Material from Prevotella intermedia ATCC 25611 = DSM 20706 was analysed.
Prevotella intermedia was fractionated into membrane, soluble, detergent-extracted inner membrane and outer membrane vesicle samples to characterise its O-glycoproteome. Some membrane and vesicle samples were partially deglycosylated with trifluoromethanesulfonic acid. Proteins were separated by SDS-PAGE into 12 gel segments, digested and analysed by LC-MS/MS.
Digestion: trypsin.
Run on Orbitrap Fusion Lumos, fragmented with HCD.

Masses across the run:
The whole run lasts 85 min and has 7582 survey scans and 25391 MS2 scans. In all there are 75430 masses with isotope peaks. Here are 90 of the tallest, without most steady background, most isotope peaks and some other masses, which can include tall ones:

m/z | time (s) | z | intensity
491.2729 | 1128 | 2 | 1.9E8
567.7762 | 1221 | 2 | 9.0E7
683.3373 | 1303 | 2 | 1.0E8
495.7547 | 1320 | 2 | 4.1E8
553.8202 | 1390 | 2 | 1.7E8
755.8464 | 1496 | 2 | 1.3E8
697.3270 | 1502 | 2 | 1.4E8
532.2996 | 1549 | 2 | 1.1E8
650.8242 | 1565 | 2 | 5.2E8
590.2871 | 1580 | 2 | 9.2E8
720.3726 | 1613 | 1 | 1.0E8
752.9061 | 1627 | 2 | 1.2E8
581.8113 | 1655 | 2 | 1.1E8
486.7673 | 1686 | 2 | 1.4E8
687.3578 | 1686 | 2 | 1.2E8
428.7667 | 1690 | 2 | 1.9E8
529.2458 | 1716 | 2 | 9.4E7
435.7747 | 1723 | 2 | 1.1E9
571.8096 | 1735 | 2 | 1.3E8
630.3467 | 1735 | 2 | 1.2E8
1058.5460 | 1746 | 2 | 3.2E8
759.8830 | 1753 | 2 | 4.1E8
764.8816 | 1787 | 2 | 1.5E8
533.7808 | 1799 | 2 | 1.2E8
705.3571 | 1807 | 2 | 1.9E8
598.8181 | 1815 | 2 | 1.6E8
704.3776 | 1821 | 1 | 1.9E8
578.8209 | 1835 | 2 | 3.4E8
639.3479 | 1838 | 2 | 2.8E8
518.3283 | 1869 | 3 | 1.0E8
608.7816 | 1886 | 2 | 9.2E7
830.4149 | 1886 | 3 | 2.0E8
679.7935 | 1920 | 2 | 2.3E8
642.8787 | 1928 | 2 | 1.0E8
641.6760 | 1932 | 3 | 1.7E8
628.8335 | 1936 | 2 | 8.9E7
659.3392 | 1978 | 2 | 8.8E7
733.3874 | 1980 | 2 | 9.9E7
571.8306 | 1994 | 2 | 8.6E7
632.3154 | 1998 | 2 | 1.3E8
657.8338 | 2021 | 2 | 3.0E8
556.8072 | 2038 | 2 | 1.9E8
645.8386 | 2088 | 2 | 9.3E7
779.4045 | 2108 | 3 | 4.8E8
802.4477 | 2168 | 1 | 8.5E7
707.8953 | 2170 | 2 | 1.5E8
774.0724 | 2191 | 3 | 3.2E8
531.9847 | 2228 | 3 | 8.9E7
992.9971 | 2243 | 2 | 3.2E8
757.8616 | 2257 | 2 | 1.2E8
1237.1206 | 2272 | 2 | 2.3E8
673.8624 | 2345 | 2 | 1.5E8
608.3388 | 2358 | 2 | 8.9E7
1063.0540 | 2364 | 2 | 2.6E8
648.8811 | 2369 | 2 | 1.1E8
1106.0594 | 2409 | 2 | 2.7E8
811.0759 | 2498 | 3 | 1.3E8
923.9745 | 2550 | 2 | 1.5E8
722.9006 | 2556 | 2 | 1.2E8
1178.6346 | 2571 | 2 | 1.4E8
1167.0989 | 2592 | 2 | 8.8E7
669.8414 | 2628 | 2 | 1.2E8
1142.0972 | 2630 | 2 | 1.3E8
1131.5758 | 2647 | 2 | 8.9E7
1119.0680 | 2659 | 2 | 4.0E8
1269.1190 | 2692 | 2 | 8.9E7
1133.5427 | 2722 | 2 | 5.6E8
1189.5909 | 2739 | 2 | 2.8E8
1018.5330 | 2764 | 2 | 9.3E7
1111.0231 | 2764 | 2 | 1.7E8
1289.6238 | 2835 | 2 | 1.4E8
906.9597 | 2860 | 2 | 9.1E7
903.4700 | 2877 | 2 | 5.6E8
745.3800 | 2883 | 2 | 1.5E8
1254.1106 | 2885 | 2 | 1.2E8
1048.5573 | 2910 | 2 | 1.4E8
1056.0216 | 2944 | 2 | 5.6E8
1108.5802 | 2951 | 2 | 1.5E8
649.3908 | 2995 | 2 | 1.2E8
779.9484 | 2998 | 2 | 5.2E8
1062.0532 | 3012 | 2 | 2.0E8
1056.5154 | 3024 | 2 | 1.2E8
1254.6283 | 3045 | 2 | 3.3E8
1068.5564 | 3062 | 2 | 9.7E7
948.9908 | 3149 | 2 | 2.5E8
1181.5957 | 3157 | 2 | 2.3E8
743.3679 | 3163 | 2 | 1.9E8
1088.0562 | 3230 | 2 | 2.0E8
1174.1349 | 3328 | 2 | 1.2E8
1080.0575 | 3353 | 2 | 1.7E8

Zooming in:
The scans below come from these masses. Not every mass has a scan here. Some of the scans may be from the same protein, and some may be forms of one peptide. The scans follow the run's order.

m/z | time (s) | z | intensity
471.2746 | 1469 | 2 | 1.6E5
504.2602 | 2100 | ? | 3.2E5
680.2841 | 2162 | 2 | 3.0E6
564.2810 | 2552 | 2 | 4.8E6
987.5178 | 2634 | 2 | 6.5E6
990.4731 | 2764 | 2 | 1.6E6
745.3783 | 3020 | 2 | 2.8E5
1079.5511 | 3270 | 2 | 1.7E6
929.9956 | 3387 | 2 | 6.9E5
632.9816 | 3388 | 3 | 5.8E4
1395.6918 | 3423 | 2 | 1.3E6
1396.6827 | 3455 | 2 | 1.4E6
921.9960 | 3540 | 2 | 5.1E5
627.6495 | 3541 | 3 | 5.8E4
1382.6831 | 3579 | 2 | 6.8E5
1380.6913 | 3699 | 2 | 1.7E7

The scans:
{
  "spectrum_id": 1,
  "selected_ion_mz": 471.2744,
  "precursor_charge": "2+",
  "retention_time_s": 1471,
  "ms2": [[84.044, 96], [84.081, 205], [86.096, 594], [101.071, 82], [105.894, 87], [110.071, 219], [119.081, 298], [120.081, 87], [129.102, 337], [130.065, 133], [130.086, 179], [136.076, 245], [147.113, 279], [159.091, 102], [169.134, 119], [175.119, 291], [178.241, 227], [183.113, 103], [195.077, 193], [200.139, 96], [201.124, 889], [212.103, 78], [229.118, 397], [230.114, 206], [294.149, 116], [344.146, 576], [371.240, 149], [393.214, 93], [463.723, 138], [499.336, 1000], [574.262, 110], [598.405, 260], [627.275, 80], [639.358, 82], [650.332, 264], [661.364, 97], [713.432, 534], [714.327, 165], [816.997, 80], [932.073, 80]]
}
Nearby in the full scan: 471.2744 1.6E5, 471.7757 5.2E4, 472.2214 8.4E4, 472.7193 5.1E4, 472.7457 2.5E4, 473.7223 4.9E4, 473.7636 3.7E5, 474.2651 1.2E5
Candidates:
1) EVVKDVPR, favoured
Protein: site-specific DNA-methyltransferase (adenine-specific) (PIOMA14_I_0118, A0A0S3UGJ0), if the peptide is right
Fragment ions: 84.04 imm. E-H2O, 84.08 imm. K-NH3, 175.12 y1, 201.12 a2, 229.12 b2, 371.24 y3, 713.43 y6

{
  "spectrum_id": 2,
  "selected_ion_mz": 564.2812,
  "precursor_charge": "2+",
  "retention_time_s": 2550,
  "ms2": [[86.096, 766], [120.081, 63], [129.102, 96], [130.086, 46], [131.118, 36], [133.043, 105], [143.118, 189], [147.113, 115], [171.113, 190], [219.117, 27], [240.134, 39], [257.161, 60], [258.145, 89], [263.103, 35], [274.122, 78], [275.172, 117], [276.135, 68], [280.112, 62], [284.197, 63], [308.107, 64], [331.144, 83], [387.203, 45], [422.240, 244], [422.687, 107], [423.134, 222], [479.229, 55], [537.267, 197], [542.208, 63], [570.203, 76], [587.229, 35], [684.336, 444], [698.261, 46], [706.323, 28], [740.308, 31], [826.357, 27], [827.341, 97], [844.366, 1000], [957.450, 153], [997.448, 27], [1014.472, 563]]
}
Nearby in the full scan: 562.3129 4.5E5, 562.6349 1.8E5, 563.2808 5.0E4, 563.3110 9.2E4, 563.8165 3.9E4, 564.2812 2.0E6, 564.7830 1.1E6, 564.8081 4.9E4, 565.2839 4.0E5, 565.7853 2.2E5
Candidates:
1) LGIC(cam)FDFQK, secure
Protein: 5-formyltetrahydrofolate cyclo-ligase (CLI71_06435, A0A246ET77)
Fragment ions: 86.10 imm. L/I, 120.08 imm. F, 129.10 y1-H2O, 130.09 y1-NH3, 133.04 imm. C(cam), 143.12 a2, 147.11 y1, 171.11 b2, 257.16 y2-H2O, 258.15 y2-NH3, 263.10 internal FD, 274.12 internal IC(cam), 275.17 y2, 276.14 internal FQ, 280.11 internal C(cam)F-CO, 284.20 b3, 308.11 internal C(cam)F, 331.14 internal GIC(cam), 422.24 y3, 422.69 y6++, 423.13 internal C(cam)FD, 479.23 y7++, 537.27 y4, 570.20 internal C(cam)FDF, 684.34 y5, 706.32 b6, 826.36 y6-H2O, 827.34 y6-NH3, 844.37 y6, 957.45 y7, 997.45 y8-NH3, 1014.47 y8

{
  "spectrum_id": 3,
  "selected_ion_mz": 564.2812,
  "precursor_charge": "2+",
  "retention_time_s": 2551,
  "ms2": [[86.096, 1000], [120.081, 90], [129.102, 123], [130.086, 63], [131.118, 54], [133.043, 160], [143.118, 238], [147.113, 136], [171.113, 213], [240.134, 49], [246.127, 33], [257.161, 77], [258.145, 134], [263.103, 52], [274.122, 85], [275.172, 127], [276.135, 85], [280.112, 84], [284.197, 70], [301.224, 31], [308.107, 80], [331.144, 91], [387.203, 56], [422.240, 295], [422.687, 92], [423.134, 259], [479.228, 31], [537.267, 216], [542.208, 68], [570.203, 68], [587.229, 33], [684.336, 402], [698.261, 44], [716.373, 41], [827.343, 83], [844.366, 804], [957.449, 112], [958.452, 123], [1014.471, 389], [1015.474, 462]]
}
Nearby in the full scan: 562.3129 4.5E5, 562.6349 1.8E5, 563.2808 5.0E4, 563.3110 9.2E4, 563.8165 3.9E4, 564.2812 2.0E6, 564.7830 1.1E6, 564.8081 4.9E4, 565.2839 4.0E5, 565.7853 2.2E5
The same precursor as scan 2 and at about the same time. Recurring here: that scan's y3, y4, y5, y6, y6++, y7, y7++ and y8.
Candidates:
1) LGIC(cam)FDFQK, secure
Protein: 5-formyltetrahydrofolate cyclo-ligase (CLI71_06435, A0A246ET77)
Fragment ions: 86.10 imm. L/I, 120.08 imm. F, 129.10 y1-H2O, 130.09 y1-NH3, 133.04 imm. C(cam), 143.12 a2, 147.11 y1, 171.11 b2, 246.13 internal IC(cam)-CO, 257.16 y2-H2O, 258.15 y2-NH3, 263.10 internal FD, 274.12 internal IC(cam), 275.17 y2, 276.14 internal FQ, 280.11 internal C(cam)F-CO, 284.20 b3, 308.11 internal C(cam)F, 331.14 internal GIC(cam), 422.24 y3, 422.69 y6++, 423.13 internal C(cam)FD, 479.23 y7++, 537.27 y4, 570.20 internal C(cam)FDF, 684.34 y5, 827.34 y6-NH3, 844.37 y6, 957.45 y7, 958.45 y7 M+1, 1014.47 y8, 1015.47 y8 M+1

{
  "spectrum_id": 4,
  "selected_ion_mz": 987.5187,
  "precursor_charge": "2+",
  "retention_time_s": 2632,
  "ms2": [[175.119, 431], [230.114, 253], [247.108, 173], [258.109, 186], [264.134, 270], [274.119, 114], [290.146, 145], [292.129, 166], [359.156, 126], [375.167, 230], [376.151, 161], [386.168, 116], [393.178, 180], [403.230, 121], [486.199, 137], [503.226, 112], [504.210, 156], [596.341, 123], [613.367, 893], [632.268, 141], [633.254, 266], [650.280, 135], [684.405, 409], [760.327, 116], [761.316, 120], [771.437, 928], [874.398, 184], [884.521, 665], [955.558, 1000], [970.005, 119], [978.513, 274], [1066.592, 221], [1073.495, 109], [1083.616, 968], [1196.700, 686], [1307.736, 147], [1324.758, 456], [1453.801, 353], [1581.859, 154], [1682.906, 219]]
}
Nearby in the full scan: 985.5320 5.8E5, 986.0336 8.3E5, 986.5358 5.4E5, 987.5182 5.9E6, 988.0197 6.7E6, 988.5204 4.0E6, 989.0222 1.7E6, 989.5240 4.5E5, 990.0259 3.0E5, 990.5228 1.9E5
Candidates:
1) QYTQEQLQALSAPIIDR, secure
Protein: 5-formyltetrahydrofolate cyclo-ligase (CLI71_06435, A0A246ET77)
Fragment ions: 175.12 y1, 230.11 internal TQ, 258.11 internal QE, 264.13 a2, 274.12 b2-H2O, 290.15 y2, 292.13 b2, 359.16 internal TQE, 375.17 b3-H2O, 376.15 b3-NH3, 386.17 internal QEQ, 393.18 b3, 403.23 y3, 503.23 b4-H2O, 504.21 b4-NH3, 596.34 y5-NH3, 613.37 y5, 632.27 b5-H2O, 633.25 b5-NH3, 650.28 b5, 684.41 y6, 760.33 b6-H2O, 761.32 b6-NH3, 771.44 y7, 874.40 b7-NH3, 884.52 y8, 955.56 y9, 978.51 prec-H2O++, 1066.59 y10-NH3, 1073.50 b9-NH3, 1083.62 y10, 1196.70 y11, 1307.74 y12-NH3, 1324.76 y12, 1453.80 y13, 1581.86 y14, 1682.91 y15

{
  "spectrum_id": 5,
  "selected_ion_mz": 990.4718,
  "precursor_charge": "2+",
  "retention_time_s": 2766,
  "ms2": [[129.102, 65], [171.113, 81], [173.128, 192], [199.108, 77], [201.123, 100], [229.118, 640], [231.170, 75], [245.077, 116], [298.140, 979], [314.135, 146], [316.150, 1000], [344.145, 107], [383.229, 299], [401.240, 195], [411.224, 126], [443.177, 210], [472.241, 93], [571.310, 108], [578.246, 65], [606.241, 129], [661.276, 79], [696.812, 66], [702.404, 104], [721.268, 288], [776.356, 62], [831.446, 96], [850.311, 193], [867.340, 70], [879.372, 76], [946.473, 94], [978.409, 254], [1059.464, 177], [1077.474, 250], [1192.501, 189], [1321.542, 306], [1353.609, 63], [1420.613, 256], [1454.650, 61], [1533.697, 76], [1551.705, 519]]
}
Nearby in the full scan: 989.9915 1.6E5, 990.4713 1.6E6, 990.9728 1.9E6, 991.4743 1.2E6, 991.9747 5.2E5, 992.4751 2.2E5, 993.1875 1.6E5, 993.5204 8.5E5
Candidates:
1) LDSIPTDEYDEKVDEVL, secure
Protein: 5-formyltetrahydrofolate cyclo-ligase (CLI71_06435, A0A246ET77)
Fragment ions: 171.11 internal PT-CO, 199.11 internal PT, 201.12 a2, 229.12 b2, 231.17 y2, 245.08 internal DE, 298.14 b3-H2O, 314.14 internal PTD, 316.15 b3, 344.15 internal VDE, 411.22 b4-H2O, 443.18 internal PTDE, 472.24 internal DEKV, 606.24 internal PTDEY, 702.40 y6, 721.27 internal PTDEYD, 776.36 y13++, 831.45 y7, 946.47 y8, 1353.61 y11, 1454.65 y12, 1533.70 y13-H2O, 1551.71 y13

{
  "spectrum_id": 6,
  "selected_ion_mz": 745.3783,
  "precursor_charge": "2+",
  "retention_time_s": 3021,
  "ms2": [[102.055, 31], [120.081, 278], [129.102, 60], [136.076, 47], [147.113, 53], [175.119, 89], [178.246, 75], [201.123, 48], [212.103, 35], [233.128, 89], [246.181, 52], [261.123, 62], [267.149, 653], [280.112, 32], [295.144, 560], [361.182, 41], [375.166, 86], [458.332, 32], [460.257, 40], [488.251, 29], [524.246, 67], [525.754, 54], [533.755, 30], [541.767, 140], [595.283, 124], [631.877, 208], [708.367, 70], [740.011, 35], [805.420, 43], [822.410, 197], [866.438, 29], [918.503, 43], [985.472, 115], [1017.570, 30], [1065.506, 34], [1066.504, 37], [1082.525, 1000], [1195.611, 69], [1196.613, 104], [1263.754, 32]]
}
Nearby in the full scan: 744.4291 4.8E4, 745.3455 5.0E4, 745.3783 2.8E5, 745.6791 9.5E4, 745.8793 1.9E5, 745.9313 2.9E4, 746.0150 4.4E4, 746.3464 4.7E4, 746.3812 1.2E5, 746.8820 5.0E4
Candidates:
1) FFIPYNLAYGER, secure
Protein: Peptidyl-prolyl cis-trans isomerase (CTM58_07760, A0A2M8TVL6)
Fragment ions: 102.06 imm. E, 120.08 imm. F, 136.08 imm. Y, 175.12 y1, 233.13 internal PY-CO, 261.12 internal PY, 267.15 a2, 295.14 b2, 361.18 y3, 375.17 internal PYN, 488.25 internal IPYN, 524.25 y4, 541.77 y9++, 595.28 y5, 708.37 y6, 822.41 y7, 985.47 y8, 1065.51 y9-NH3, 1066.50 y9-NH3 M+1, 1082.53 y9, 1195.61 y10

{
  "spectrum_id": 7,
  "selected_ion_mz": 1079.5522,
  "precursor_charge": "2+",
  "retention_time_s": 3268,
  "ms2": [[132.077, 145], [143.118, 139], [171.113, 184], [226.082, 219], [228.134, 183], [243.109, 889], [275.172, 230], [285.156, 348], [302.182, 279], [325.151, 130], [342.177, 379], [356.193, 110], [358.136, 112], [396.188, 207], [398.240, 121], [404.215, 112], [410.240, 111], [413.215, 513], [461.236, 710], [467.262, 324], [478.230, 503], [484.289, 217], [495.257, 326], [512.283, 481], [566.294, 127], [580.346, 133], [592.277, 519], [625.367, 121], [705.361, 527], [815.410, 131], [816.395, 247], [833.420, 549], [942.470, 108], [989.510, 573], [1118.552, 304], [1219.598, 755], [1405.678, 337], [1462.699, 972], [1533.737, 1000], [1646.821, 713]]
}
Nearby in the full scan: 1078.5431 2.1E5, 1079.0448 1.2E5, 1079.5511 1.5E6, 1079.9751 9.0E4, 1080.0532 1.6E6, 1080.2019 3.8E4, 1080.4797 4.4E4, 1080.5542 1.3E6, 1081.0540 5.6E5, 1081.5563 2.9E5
Candidates:
1) GLNQVIAGWTEGVQLMGEGAK, secure
Protein: Peptidyl-prolyl cis-trans isomerase (CTM58_07760, A0A2M8TVL6)
Fragment ions: 143.12 a2, 171.11 b2, 228.13 internal LN, 243.11 internal NQ, 275.17 y3, 285.16 b3, 342.18 internal NQV, 356.19 internal LNQ, 396.19 b4-NH3, 398.24 internal GVQL, 404.22 y4, 413.22 b4, 461.24 y5, 484.29 a5, 495.26 y10++, 512.28 b5, 592.28 y6, 625.37 b6, 705.36 y7, 815.41 y8-H2O, 816.40 y8-NH3, 833.42 y8, 989.51 y10, 1118.55 y11, 1219.60 y12, 1405.68 y13, 1462.70 y14, 1533.74 y15, 1646.82 y16

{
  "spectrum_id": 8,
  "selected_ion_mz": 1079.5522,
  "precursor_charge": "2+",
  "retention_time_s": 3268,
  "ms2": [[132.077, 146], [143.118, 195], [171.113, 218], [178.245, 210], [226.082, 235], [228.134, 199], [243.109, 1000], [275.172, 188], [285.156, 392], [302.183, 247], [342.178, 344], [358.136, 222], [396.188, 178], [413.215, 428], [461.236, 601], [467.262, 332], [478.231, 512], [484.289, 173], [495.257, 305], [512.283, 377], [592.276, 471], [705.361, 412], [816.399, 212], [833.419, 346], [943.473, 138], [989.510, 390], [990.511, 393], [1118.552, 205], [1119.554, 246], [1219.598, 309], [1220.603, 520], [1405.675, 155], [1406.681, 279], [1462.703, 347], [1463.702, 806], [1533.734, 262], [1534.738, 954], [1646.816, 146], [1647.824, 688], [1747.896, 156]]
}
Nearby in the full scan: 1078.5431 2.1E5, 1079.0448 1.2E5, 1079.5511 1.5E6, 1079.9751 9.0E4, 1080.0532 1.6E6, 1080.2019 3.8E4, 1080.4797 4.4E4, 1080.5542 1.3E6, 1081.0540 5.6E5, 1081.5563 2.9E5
Same precursor as scan 7 and at about the same time. The peaks in common include scan 7's y10, y10++, y11, y12, y13, y14, y15 and y16.
Candidates:
1) GLNQVIAGWTEGVQLMGEGAK, secure
Protein: Peptidyl-prolyl cis-trans isomerase (CTM58_07760, A0A2M8TVL6)
Fragment ions: 143.12 a2, 171.11 b2, 228.13 internal LN, 243.11 internal NQ, 275.17 y3, 285.16 b3, 342.18 internal NQV, 396.19 b4-NH3, 413.22 b4, 461.24 y5, 484.29 a5, 495.26 y10++, 512.28 b5, 592.28 y6, 705.36 y7, 816.40 y8-NH3, 833.42 y8, 989.51 y10, 990.51 y10 M+1, 1118.55 y11, 1119.55 y11 M+1, 1219.60 y12, 1405.68 y13, 1462.70 y14, 1533.73 y15, 1646.82 y16

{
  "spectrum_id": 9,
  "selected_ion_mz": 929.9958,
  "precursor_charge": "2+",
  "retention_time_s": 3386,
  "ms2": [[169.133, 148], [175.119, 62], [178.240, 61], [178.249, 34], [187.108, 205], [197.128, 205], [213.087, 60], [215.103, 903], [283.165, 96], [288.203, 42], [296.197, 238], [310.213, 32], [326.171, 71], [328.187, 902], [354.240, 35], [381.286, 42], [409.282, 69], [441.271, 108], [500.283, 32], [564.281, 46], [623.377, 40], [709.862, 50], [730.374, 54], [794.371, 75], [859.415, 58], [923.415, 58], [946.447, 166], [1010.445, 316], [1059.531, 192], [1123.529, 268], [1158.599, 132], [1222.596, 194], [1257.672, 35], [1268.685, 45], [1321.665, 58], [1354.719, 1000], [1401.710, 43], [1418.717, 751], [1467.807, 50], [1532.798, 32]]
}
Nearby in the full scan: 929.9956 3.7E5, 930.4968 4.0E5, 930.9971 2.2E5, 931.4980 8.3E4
Candidates:
1) DVLLPVVISETEM(ox)EIR, secure
Protein: 5-formyltetrahydrofolate cyclo-ligase (CLI71_06435, A0A246ET77)
Fragment ions: 169.13 internal PV-CO, 175.12 y1, 187.11 a2, 197.13 internal PV, 215.10 b2, 288.20 y2, 296.20 internal PVV, 310.21 internal LPV, 328.19 b3, 409.28 internal LPVV, 441.27 b4, 500.28 y4-CH4SO, 564.28 y4, 709.86 y12++, 730.37 y6-CH4SO, 794.37 y6, 859.42 y7-CH4SO, 923.42 y7, 946.45 y8-CH4SO, 1010.45 y8, 1059.53 y9-CH4SO, 1123.53 y9, 1158.60 y10-CH4SO, 1222.60 y10, 1257.67 y11-CH4SO, 1321.67 y11, 1354.72 y12-CH4SO, 1418.72 y12, 1467.81 y13-CH4SO

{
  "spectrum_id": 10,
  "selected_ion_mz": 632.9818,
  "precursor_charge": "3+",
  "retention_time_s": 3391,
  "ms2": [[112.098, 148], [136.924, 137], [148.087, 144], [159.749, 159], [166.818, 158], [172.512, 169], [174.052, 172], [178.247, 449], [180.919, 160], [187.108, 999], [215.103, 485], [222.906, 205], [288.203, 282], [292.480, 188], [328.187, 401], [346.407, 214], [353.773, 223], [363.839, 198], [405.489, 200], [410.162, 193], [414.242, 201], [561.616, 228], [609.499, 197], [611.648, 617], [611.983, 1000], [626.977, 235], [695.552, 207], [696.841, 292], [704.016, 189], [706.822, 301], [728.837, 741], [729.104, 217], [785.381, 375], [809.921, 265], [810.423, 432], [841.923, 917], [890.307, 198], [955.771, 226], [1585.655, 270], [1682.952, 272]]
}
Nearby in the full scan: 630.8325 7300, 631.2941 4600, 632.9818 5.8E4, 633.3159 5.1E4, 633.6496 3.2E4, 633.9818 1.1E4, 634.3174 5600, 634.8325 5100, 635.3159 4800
Candidates:
1) DVLLPVVISETEM(ox)EIR plus a calcium ion in place of two protons (+37.947 Da), site not determined, uncertain
Protein: 5-formyltetrahydrofolate cyclo-ligase (CLI71_06435, A0A246ET77), if the peptide is right
Fragment ions: 187.11 a2, 215.10 b2, 288.20 y2, 328.19 b3, 561.62 y14+++, 611.65 prec-CH4SO+++, 611.98 prec-CH4SO+++ M+1, 626.98 prec-H2O+++, 696.84 y12-CH4SO++, 728.84 y12++, 785.38 y13++, 809.92 y14-CH4SO++, 810.42 y14-CH4SO++ M+1, 841.92 y14++

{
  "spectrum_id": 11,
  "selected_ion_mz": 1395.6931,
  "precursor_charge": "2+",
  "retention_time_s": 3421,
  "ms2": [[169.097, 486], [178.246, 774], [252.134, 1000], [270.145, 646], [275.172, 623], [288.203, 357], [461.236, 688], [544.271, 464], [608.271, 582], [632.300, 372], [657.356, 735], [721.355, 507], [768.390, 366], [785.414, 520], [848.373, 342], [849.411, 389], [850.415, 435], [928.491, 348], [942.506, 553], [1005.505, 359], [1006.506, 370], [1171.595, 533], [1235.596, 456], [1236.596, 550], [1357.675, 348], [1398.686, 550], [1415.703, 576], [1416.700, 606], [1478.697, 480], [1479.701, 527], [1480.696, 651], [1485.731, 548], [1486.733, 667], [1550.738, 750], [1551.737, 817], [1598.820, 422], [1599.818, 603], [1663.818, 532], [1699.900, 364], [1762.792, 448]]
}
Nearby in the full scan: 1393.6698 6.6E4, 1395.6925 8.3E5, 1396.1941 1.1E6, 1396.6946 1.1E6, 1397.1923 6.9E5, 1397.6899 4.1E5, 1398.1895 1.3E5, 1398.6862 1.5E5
Candidates:
1) GE(me)PATFGLNQVIAGWTEGVQLM(ox)GEGAK, outside chance
Protein: Peptidyl-prolyl cis-trans isomerase (CTM58_07760, A0A2M8TVL6), if the peptide is right
Fragment ions: 270.15 a3, 275.17 y3, 461.24 y5, 544.27 y6-CH4SO, 608.27 y6, 657.36 y7-CH4SO, 721.36 y7, 785.41 y8-CH4SO, 849.41 y8, 1005.51 y10, 1006.51 y10 M+1, 1171.60 y12-CH4SO, 1235.60 y12, 1236.60 y12 M+1, 1357.68 y13-CH4SO, 1478.70 y14, 1479.70 y14 M+1, 1480.70 y14 M+2, 1485.73 y15-CH4SO, 1486.73 y15-CH4SO M+1, 1598.82 y16-CH4SO, 1599.82 y16-CH4SO M+1

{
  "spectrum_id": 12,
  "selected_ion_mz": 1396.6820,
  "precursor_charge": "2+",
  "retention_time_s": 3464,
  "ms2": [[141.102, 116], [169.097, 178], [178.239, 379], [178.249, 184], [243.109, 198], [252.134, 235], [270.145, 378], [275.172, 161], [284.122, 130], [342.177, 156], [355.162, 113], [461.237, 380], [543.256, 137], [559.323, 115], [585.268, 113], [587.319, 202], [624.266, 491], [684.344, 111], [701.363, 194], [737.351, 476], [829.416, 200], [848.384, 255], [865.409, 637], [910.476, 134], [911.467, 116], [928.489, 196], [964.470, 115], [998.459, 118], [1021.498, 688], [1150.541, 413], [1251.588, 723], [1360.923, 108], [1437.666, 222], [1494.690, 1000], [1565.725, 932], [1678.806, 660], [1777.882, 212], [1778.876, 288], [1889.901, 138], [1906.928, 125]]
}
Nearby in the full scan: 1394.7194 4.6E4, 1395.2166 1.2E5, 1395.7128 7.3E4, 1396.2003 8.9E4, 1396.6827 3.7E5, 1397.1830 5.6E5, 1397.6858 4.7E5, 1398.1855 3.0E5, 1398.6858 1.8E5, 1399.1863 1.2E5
Candidates:
1) GEPATFGLNQVIAGWTEGVQLM(diox)GEGAK, probable
Protein: Peptidyl-prolyl cis-trans isomerase (CTM58_07760, A0A2M8TVL6)
Fragment ions: 141.10 internal PA-CO, 169.10 internal PA, 243.11 internal NQ, 252.13 internal PAT-H2O, 270.15 internal PAT, 275.17 y3, 284.12 b3, 342.18 internal NQV, 355.16 b4, 461.24 y5, 585.27 b6-H2O, 587.32 internal PATFGL, 624.27 y6, 737.35 y7, 848.38 y8-NH3, 865.41 y8, 964.47 y9, 998.46 b10-NH3, 1021.50 y10, 1150.54 y11, 1251.59 y12, 1437.67 y13, 1494.69 y14, 1565.73 y15, 1678.81 y16, 1777.88 y17, 1778.88 y17 M+1

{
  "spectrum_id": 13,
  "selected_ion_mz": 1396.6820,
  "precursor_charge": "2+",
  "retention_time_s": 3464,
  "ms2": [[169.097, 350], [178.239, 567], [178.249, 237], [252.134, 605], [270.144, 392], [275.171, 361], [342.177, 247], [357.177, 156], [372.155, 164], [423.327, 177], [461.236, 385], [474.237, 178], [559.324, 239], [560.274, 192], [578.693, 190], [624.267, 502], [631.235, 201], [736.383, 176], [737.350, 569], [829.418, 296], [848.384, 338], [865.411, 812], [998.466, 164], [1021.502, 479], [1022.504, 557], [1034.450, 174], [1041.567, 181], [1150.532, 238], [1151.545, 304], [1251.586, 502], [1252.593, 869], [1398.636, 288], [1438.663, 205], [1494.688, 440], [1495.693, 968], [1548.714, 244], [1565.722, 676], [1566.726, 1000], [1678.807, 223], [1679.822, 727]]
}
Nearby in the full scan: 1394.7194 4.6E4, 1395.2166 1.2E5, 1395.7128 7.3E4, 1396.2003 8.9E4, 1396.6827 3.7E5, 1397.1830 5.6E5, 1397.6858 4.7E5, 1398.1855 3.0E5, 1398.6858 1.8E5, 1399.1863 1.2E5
Candidates:
1) GEPATFGLNQVIAGWTEGVQLM(diox)GEGAK, uncertain
Protein: Peptidyl-prolyl cis-trans isomerase (CTM58_07760, A0A2M8TVL6), if the peptide is right
Fragment ions: 252.13 internal PAT-H2O, 270.14 internal PAT, 275.17 y3, 342.18 internal NQV, 461.24 y5, 474.24 internal PATFG, 624.27 y6, 737.35 y7, 848.38 y8-NH3, 865.41 y8, 998.47 b10-NH3, 1021.50 y10, 1022.50 y10 M+1, 1150.53 y11, 1151.55 y11 M+1, 1251.59 y12, 1494.69 y14, 1548.71 y15-NH3, 1565.72 y15, 1566.73 y15 M+1, 1678.81 y16

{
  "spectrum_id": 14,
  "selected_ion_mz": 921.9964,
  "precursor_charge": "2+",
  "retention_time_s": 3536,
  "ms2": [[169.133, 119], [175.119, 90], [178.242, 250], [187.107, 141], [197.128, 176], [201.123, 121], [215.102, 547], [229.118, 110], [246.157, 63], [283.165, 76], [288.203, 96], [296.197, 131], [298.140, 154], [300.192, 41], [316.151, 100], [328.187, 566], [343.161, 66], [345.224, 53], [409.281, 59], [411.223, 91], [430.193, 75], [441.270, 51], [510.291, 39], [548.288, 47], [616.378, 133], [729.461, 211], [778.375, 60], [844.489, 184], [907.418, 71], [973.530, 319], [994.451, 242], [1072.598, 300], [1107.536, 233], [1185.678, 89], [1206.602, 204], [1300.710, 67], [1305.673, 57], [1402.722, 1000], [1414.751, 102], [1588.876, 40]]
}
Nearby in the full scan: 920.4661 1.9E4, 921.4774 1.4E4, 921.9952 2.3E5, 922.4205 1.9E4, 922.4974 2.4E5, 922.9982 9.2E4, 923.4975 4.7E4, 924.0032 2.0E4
Against scan 9, the neutral mass is about 16.00 Da lighter. The peaks in common include scan 9's b2, b3, b4, y1 and y2. Shifted by that mass: scan 9's y4 to 548.29, y6 to 778.38, y7 to 907.42, y8 to 994.45, y9 to 1107.54.
Candidates:
1) DVLLPVVISETEMEIR, probable
Protein: 5-formyltetrahydrofolate cyclo-ligase (CLI71_06435, A0A246ET77)
Fragment ions: 169.13 internal PV-CO, 175.12 y1, 187.11 a2, 197.13 internal PV, 201.12 internal IS, 215.10 b2, 288.20 y2, 296.20 internal PVV, 300.19 a3, 328.19 b3, 409.28 internal LPVV, 441.27 b4, 548.29 y4, 778.38 y6, 907.42 y7, 994.45 y8, 1107.54 y9, 1206.60 y10, 1305.67 y11, 1402.72 y12
Likely interfering peptide: DLSLNDIVEDIATVVAR, 2+, precursor 921.99. Ions: 229.12 b2, 246.16 y2, 316.15 b3, 345.22 y3, 616.38 y6, 729.46 y7, 844.49 y8, 973.53 y9, 1072.60 y10, 1185.68 y11, 1300.71 y12, 1414.75 y13

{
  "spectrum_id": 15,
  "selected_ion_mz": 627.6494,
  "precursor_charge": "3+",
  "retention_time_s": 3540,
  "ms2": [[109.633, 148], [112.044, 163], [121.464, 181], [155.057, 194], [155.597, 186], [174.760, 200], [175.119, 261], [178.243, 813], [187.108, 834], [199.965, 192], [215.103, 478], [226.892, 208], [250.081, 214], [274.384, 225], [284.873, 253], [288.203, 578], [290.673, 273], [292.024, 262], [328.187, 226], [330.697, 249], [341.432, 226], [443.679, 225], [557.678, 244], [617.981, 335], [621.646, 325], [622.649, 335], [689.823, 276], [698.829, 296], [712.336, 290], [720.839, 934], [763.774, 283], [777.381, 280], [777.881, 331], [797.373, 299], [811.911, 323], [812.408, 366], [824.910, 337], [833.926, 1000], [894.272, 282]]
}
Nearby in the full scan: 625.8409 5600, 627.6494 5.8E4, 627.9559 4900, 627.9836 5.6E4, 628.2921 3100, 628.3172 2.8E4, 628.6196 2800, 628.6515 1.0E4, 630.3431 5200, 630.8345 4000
Candidates:
1) DVLLPVVISETEMEIR + a calcium ion in place of two protons (+37.947 Da) (site open), uncertain
Protein: 5-formyltetrahydrofolate cyclo-ligase (CLI71_06435, A0A246ET77), if the peptide is right
Fragment ions: 175.12 y1, 187.11 a2, 215.10 b2, 288.20 y2, 328.19 b3, 621.65 prec-H2O+++, 720.84 y12++, 777.38 y13++, 777.88 y13++ M+1, 824.91 y14-H2O++, 833.93 y14++

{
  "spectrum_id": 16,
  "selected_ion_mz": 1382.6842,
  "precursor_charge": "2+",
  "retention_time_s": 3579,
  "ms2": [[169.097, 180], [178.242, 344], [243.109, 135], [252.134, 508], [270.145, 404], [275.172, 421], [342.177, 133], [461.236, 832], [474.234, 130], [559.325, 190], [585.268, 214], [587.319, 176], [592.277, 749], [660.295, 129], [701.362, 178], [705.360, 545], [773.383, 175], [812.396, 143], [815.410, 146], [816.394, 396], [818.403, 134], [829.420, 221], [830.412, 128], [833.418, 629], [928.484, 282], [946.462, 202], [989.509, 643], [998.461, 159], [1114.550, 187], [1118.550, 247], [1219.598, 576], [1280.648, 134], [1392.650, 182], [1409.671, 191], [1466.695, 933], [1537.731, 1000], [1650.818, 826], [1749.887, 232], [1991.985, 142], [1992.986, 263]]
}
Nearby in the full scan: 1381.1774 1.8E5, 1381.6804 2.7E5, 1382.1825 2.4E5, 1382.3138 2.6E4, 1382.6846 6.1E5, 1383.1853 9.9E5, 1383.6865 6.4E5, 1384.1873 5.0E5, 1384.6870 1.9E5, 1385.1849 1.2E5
Compared with scan 12, this peptide measures about 28.00 Da lighter. Shared peaks include that scan's y3 and y5. Moved by the same mass: that scan's y13 to 1409.67, y14 to 1466.70, y15 to 1537.73, y16 to 1650.82, y17 to 1749.89.
Candidates:
1) GEPATFGLNQVIAGW(kyn)TEGVQLMGEGAK, probable
Protein: Peptidyl-prolyl cis-trans isomerase (CTM58_07760, A0A2M8TVL6)
Fragment ions: 169.10 internal PA, 243.11 internal NQ, 252.13 internal PAT-H2O, 270.15 internal PAT, 275.17 y3, 342.18 internal NQV, 461.24 y5, 474.23 internal PATFG, 585.27 b6-H2O, 587.32 internal PATFGL, 592.28 y6, 660.30 b7, 705.36 y7, 773.38 b8, 815.41 y8-H2O, 816.39 y8-NH3, 833.42 y8, 989.51 y10, 998.46 b10-NH3, 1114.55 b11, 1118.55 y11, 1219.60 y12, 1392.65 y13-NH3, 1409.67 y13, 1466.70 y14, 1537.73 y15, 1650.82 y16, 1749.89 y17, 1991.99 y19, 1992.99 y19 M+1

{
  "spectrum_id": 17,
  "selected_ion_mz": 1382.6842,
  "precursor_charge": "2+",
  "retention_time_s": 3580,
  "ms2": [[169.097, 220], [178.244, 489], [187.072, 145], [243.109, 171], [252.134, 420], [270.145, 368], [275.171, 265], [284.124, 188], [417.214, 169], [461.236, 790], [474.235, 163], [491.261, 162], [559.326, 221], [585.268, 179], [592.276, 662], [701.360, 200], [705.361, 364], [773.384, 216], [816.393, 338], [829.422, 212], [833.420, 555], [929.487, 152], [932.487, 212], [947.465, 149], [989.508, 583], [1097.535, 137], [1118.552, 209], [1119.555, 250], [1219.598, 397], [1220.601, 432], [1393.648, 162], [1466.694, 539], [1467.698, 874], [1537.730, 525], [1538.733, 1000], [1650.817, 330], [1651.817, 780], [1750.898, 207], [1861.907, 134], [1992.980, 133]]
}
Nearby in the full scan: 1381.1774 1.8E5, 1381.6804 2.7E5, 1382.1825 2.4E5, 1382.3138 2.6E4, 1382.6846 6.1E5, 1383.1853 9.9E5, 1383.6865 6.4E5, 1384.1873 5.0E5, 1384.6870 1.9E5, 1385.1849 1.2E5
Same precursor as scan 16 and at about the same time. Recurring here: scan 16's y7, y8, y10, y11, y12, y14, y15 and y16.
Candidates:
1) GEPATFGLNQVIAGW(kyn)TEGVQLMGEGAK, probable
Protein: Peptidyl-prolyl cis-trans isomerase (CTM58_07760, A0A2M8TVL6)
Fragment ions: 169.10 internal PA, 187.07 b2, 243.11 internal NQ, 252.13 internal PAT-H2O, 270.15 internal PAT, 275.17 y3, 284.12 b3, 417.21 internal PATF, 461.24 y5, 474.24 internal PATFG, 585.27 b6-H2O, 592.28 y6, 705.36 y7, 773.38 b8, 816.39 y8-NH3, 833.42 y8, 932.49 y9, 989.51 y10, 1097.54 b11-NH3, 1118.55 y11, 1119.56 y11 M+1, 1219.60 y12, 1220.60 y12 M+1, 1466.69 y14, 1467.70 y14 M+1, 1537.73 y15, 1650.82 y16

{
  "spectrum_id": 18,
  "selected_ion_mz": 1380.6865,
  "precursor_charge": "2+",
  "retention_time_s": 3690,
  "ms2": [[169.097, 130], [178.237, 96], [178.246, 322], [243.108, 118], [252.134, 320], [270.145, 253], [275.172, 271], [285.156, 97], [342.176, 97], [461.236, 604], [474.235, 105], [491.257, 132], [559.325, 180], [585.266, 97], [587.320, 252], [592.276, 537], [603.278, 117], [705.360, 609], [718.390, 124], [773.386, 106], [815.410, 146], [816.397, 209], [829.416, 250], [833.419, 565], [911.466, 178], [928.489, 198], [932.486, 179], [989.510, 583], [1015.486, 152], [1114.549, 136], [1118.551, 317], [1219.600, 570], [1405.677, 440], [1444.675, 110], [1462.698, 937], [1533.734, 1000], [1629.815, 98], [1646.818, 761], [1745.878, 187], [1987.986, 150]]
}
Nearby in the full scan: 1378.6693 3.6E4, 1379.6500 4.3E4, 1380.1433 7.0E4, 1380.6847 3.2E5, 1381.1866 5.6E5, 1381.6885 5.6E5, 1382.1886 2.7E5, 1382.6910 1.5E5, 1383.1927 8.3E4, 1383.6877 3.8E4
Relative to scan 16, the neutral mass is about 4.00 Da lighter. Recurring here: scan 16's y3, y5, y6, y7, y8, y10, y11 and y12. Moved by the same mass: that scan's y13 to 1405.68, y14 to 1462.70, y15 to 1533.73, y16 to 1646.82, y17 to 1745.88.
Candidates:
1) GEPATFGLNQVIAGWTEGVQLMGEGAK, secure
Protein: Peptidyl-prolyl cis-trans isomerase (CTM58_07760, A0A2M8TVL6)
Fragment ions: 169.10 internal PA, 243.11 internal NQ, 252.13 internal PAT-H2O, 270.15 internal PAT, 275.17 y3, 285.16 internal GLN, 342.18 internal NQV, 461.24 y5, 474.24 internal PATFG, 585.27 b6-H2O, 587.32 internal PATFGL, 592.28 y6, 603.28 b6, 705.36 y7, 773.39 b8, 815.41 y8-H2O, 816.40 y8-NH3, 833.42 y8, 932.49 y9, 989.51 y10, 1015.49 b10, 1114.55 b11, 1118.55 y11, 1219.60 y12, 1405.68 y13, 1462.70 y14, 1533.73 y15, 1646.82 y16, 1745.88 y17, 1987.99 y19

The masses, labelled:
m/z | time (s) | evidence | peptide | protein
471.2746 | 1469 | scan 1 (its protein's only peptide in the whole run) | EVVKDVPR (uncertain) | site-specific DNA-methyltransferase (adenine-specific) (A0A0S3UGJ0), if the peptide is right (rests on one peptide)
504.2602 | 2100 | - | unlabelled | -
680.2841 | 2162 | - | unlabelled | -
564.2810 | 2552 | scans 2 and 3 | LGIC(cam)FDFQK | 5-formyltetrahydrofolate cyclo-ligase (A0A246ET77)
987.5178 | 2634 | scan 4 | QYTQEQLQALSAPIIDR | 5-formyltetrahydrofolate cyclo-ligase (A0A246ET77)
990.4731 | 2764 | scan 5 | LDSIPTDEYDEKVDEVL | 5-formyltetrahydrofolate cyclo-ligase (A0A246ET77)
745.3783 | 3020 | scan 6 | FFIPYNLAYGER | Peptidyl-prolyl cis-trans isomerase (A0A2M8TVL6)
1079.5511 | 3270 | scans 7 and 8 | GLNQVIAGWTEGVQLMGEGAK | Peptidyl-prolyl cis-trans isomerase (A0A2M8TVL6)
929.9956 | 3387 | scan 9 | DVLLPVVISETEM(ox)EIR | 5-formyltetrahydrofolate cyclo-ligase (A0A246ET77)
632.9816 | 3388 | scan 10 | DVLLPVVISETEM(ox)EIR plus a calcium ion in place of two protons (+37.947 Da), site not determined (only a guess) | 5-formyltetrahydrofolate cyclo-ligase (A0A246ET77), if the peptide is right
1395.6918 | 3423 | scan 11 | GE(me)PATFGLNQVIAGWTEGVQLM(ox)GEGAK (only a guess) | Peptidyl-prolyl cis-trans isomerase (A0A2M8TVL6), if the peptide is right
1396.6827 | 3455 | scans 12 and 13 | GEPATFGLNQVIAGWTEGVQLM(diox)GEGAK | Peptidyl-prolyl cis-trans isomerase (A0A2M8TVL6)
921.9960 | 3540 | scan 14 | DVLLPVVISETEMEIR | 5-formyltetrahydrofolate cyclo-ligase (A0A246ET77)
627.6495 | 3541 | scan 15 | DVLLPVVISETEMEIR and a calcium ion in place of two protons (+37.947 Da), position not fixed by the fragments (only a guess) | 5-formyltetrahydrofolate cyclo-ligase (A0A246ET77), if the peptide is right
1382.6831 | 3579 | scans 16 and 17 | GEPATFGLNQVIAGW(kyn)TEGVQLMGEGAK | Peptidyl-prolyl cis-trans isomerase (A0A2M8TVL6)
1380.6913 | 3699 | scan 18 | GEPATFGLNQVIAGWTEGVQLMGEGAK | Peptidyl-prolyl cis-trans isomerase (A0A2M8TVL6)

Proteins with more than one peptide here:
- Scans 2, 3, 4, 5, 9 and 14: 4 peptides of 5-formyltetrahydrofolate cyclo-ligase (CLI71_06435, A0A246ET77). These scans cover residues 17-33, 71-86 and 152-177 of its 177 residues. Scans 10 and 15 may belong here too.
- Scans 6, 7, 8, 12, 16, 17 and 18: 3 peptides of Peptidyl-prolyl cis-trans isomerase (CTM58_07760, A0A2M8TVL6). These scans cover residues 139-165 and 168-179 of its 201 residues. Scans 11 and 13 may belong here too.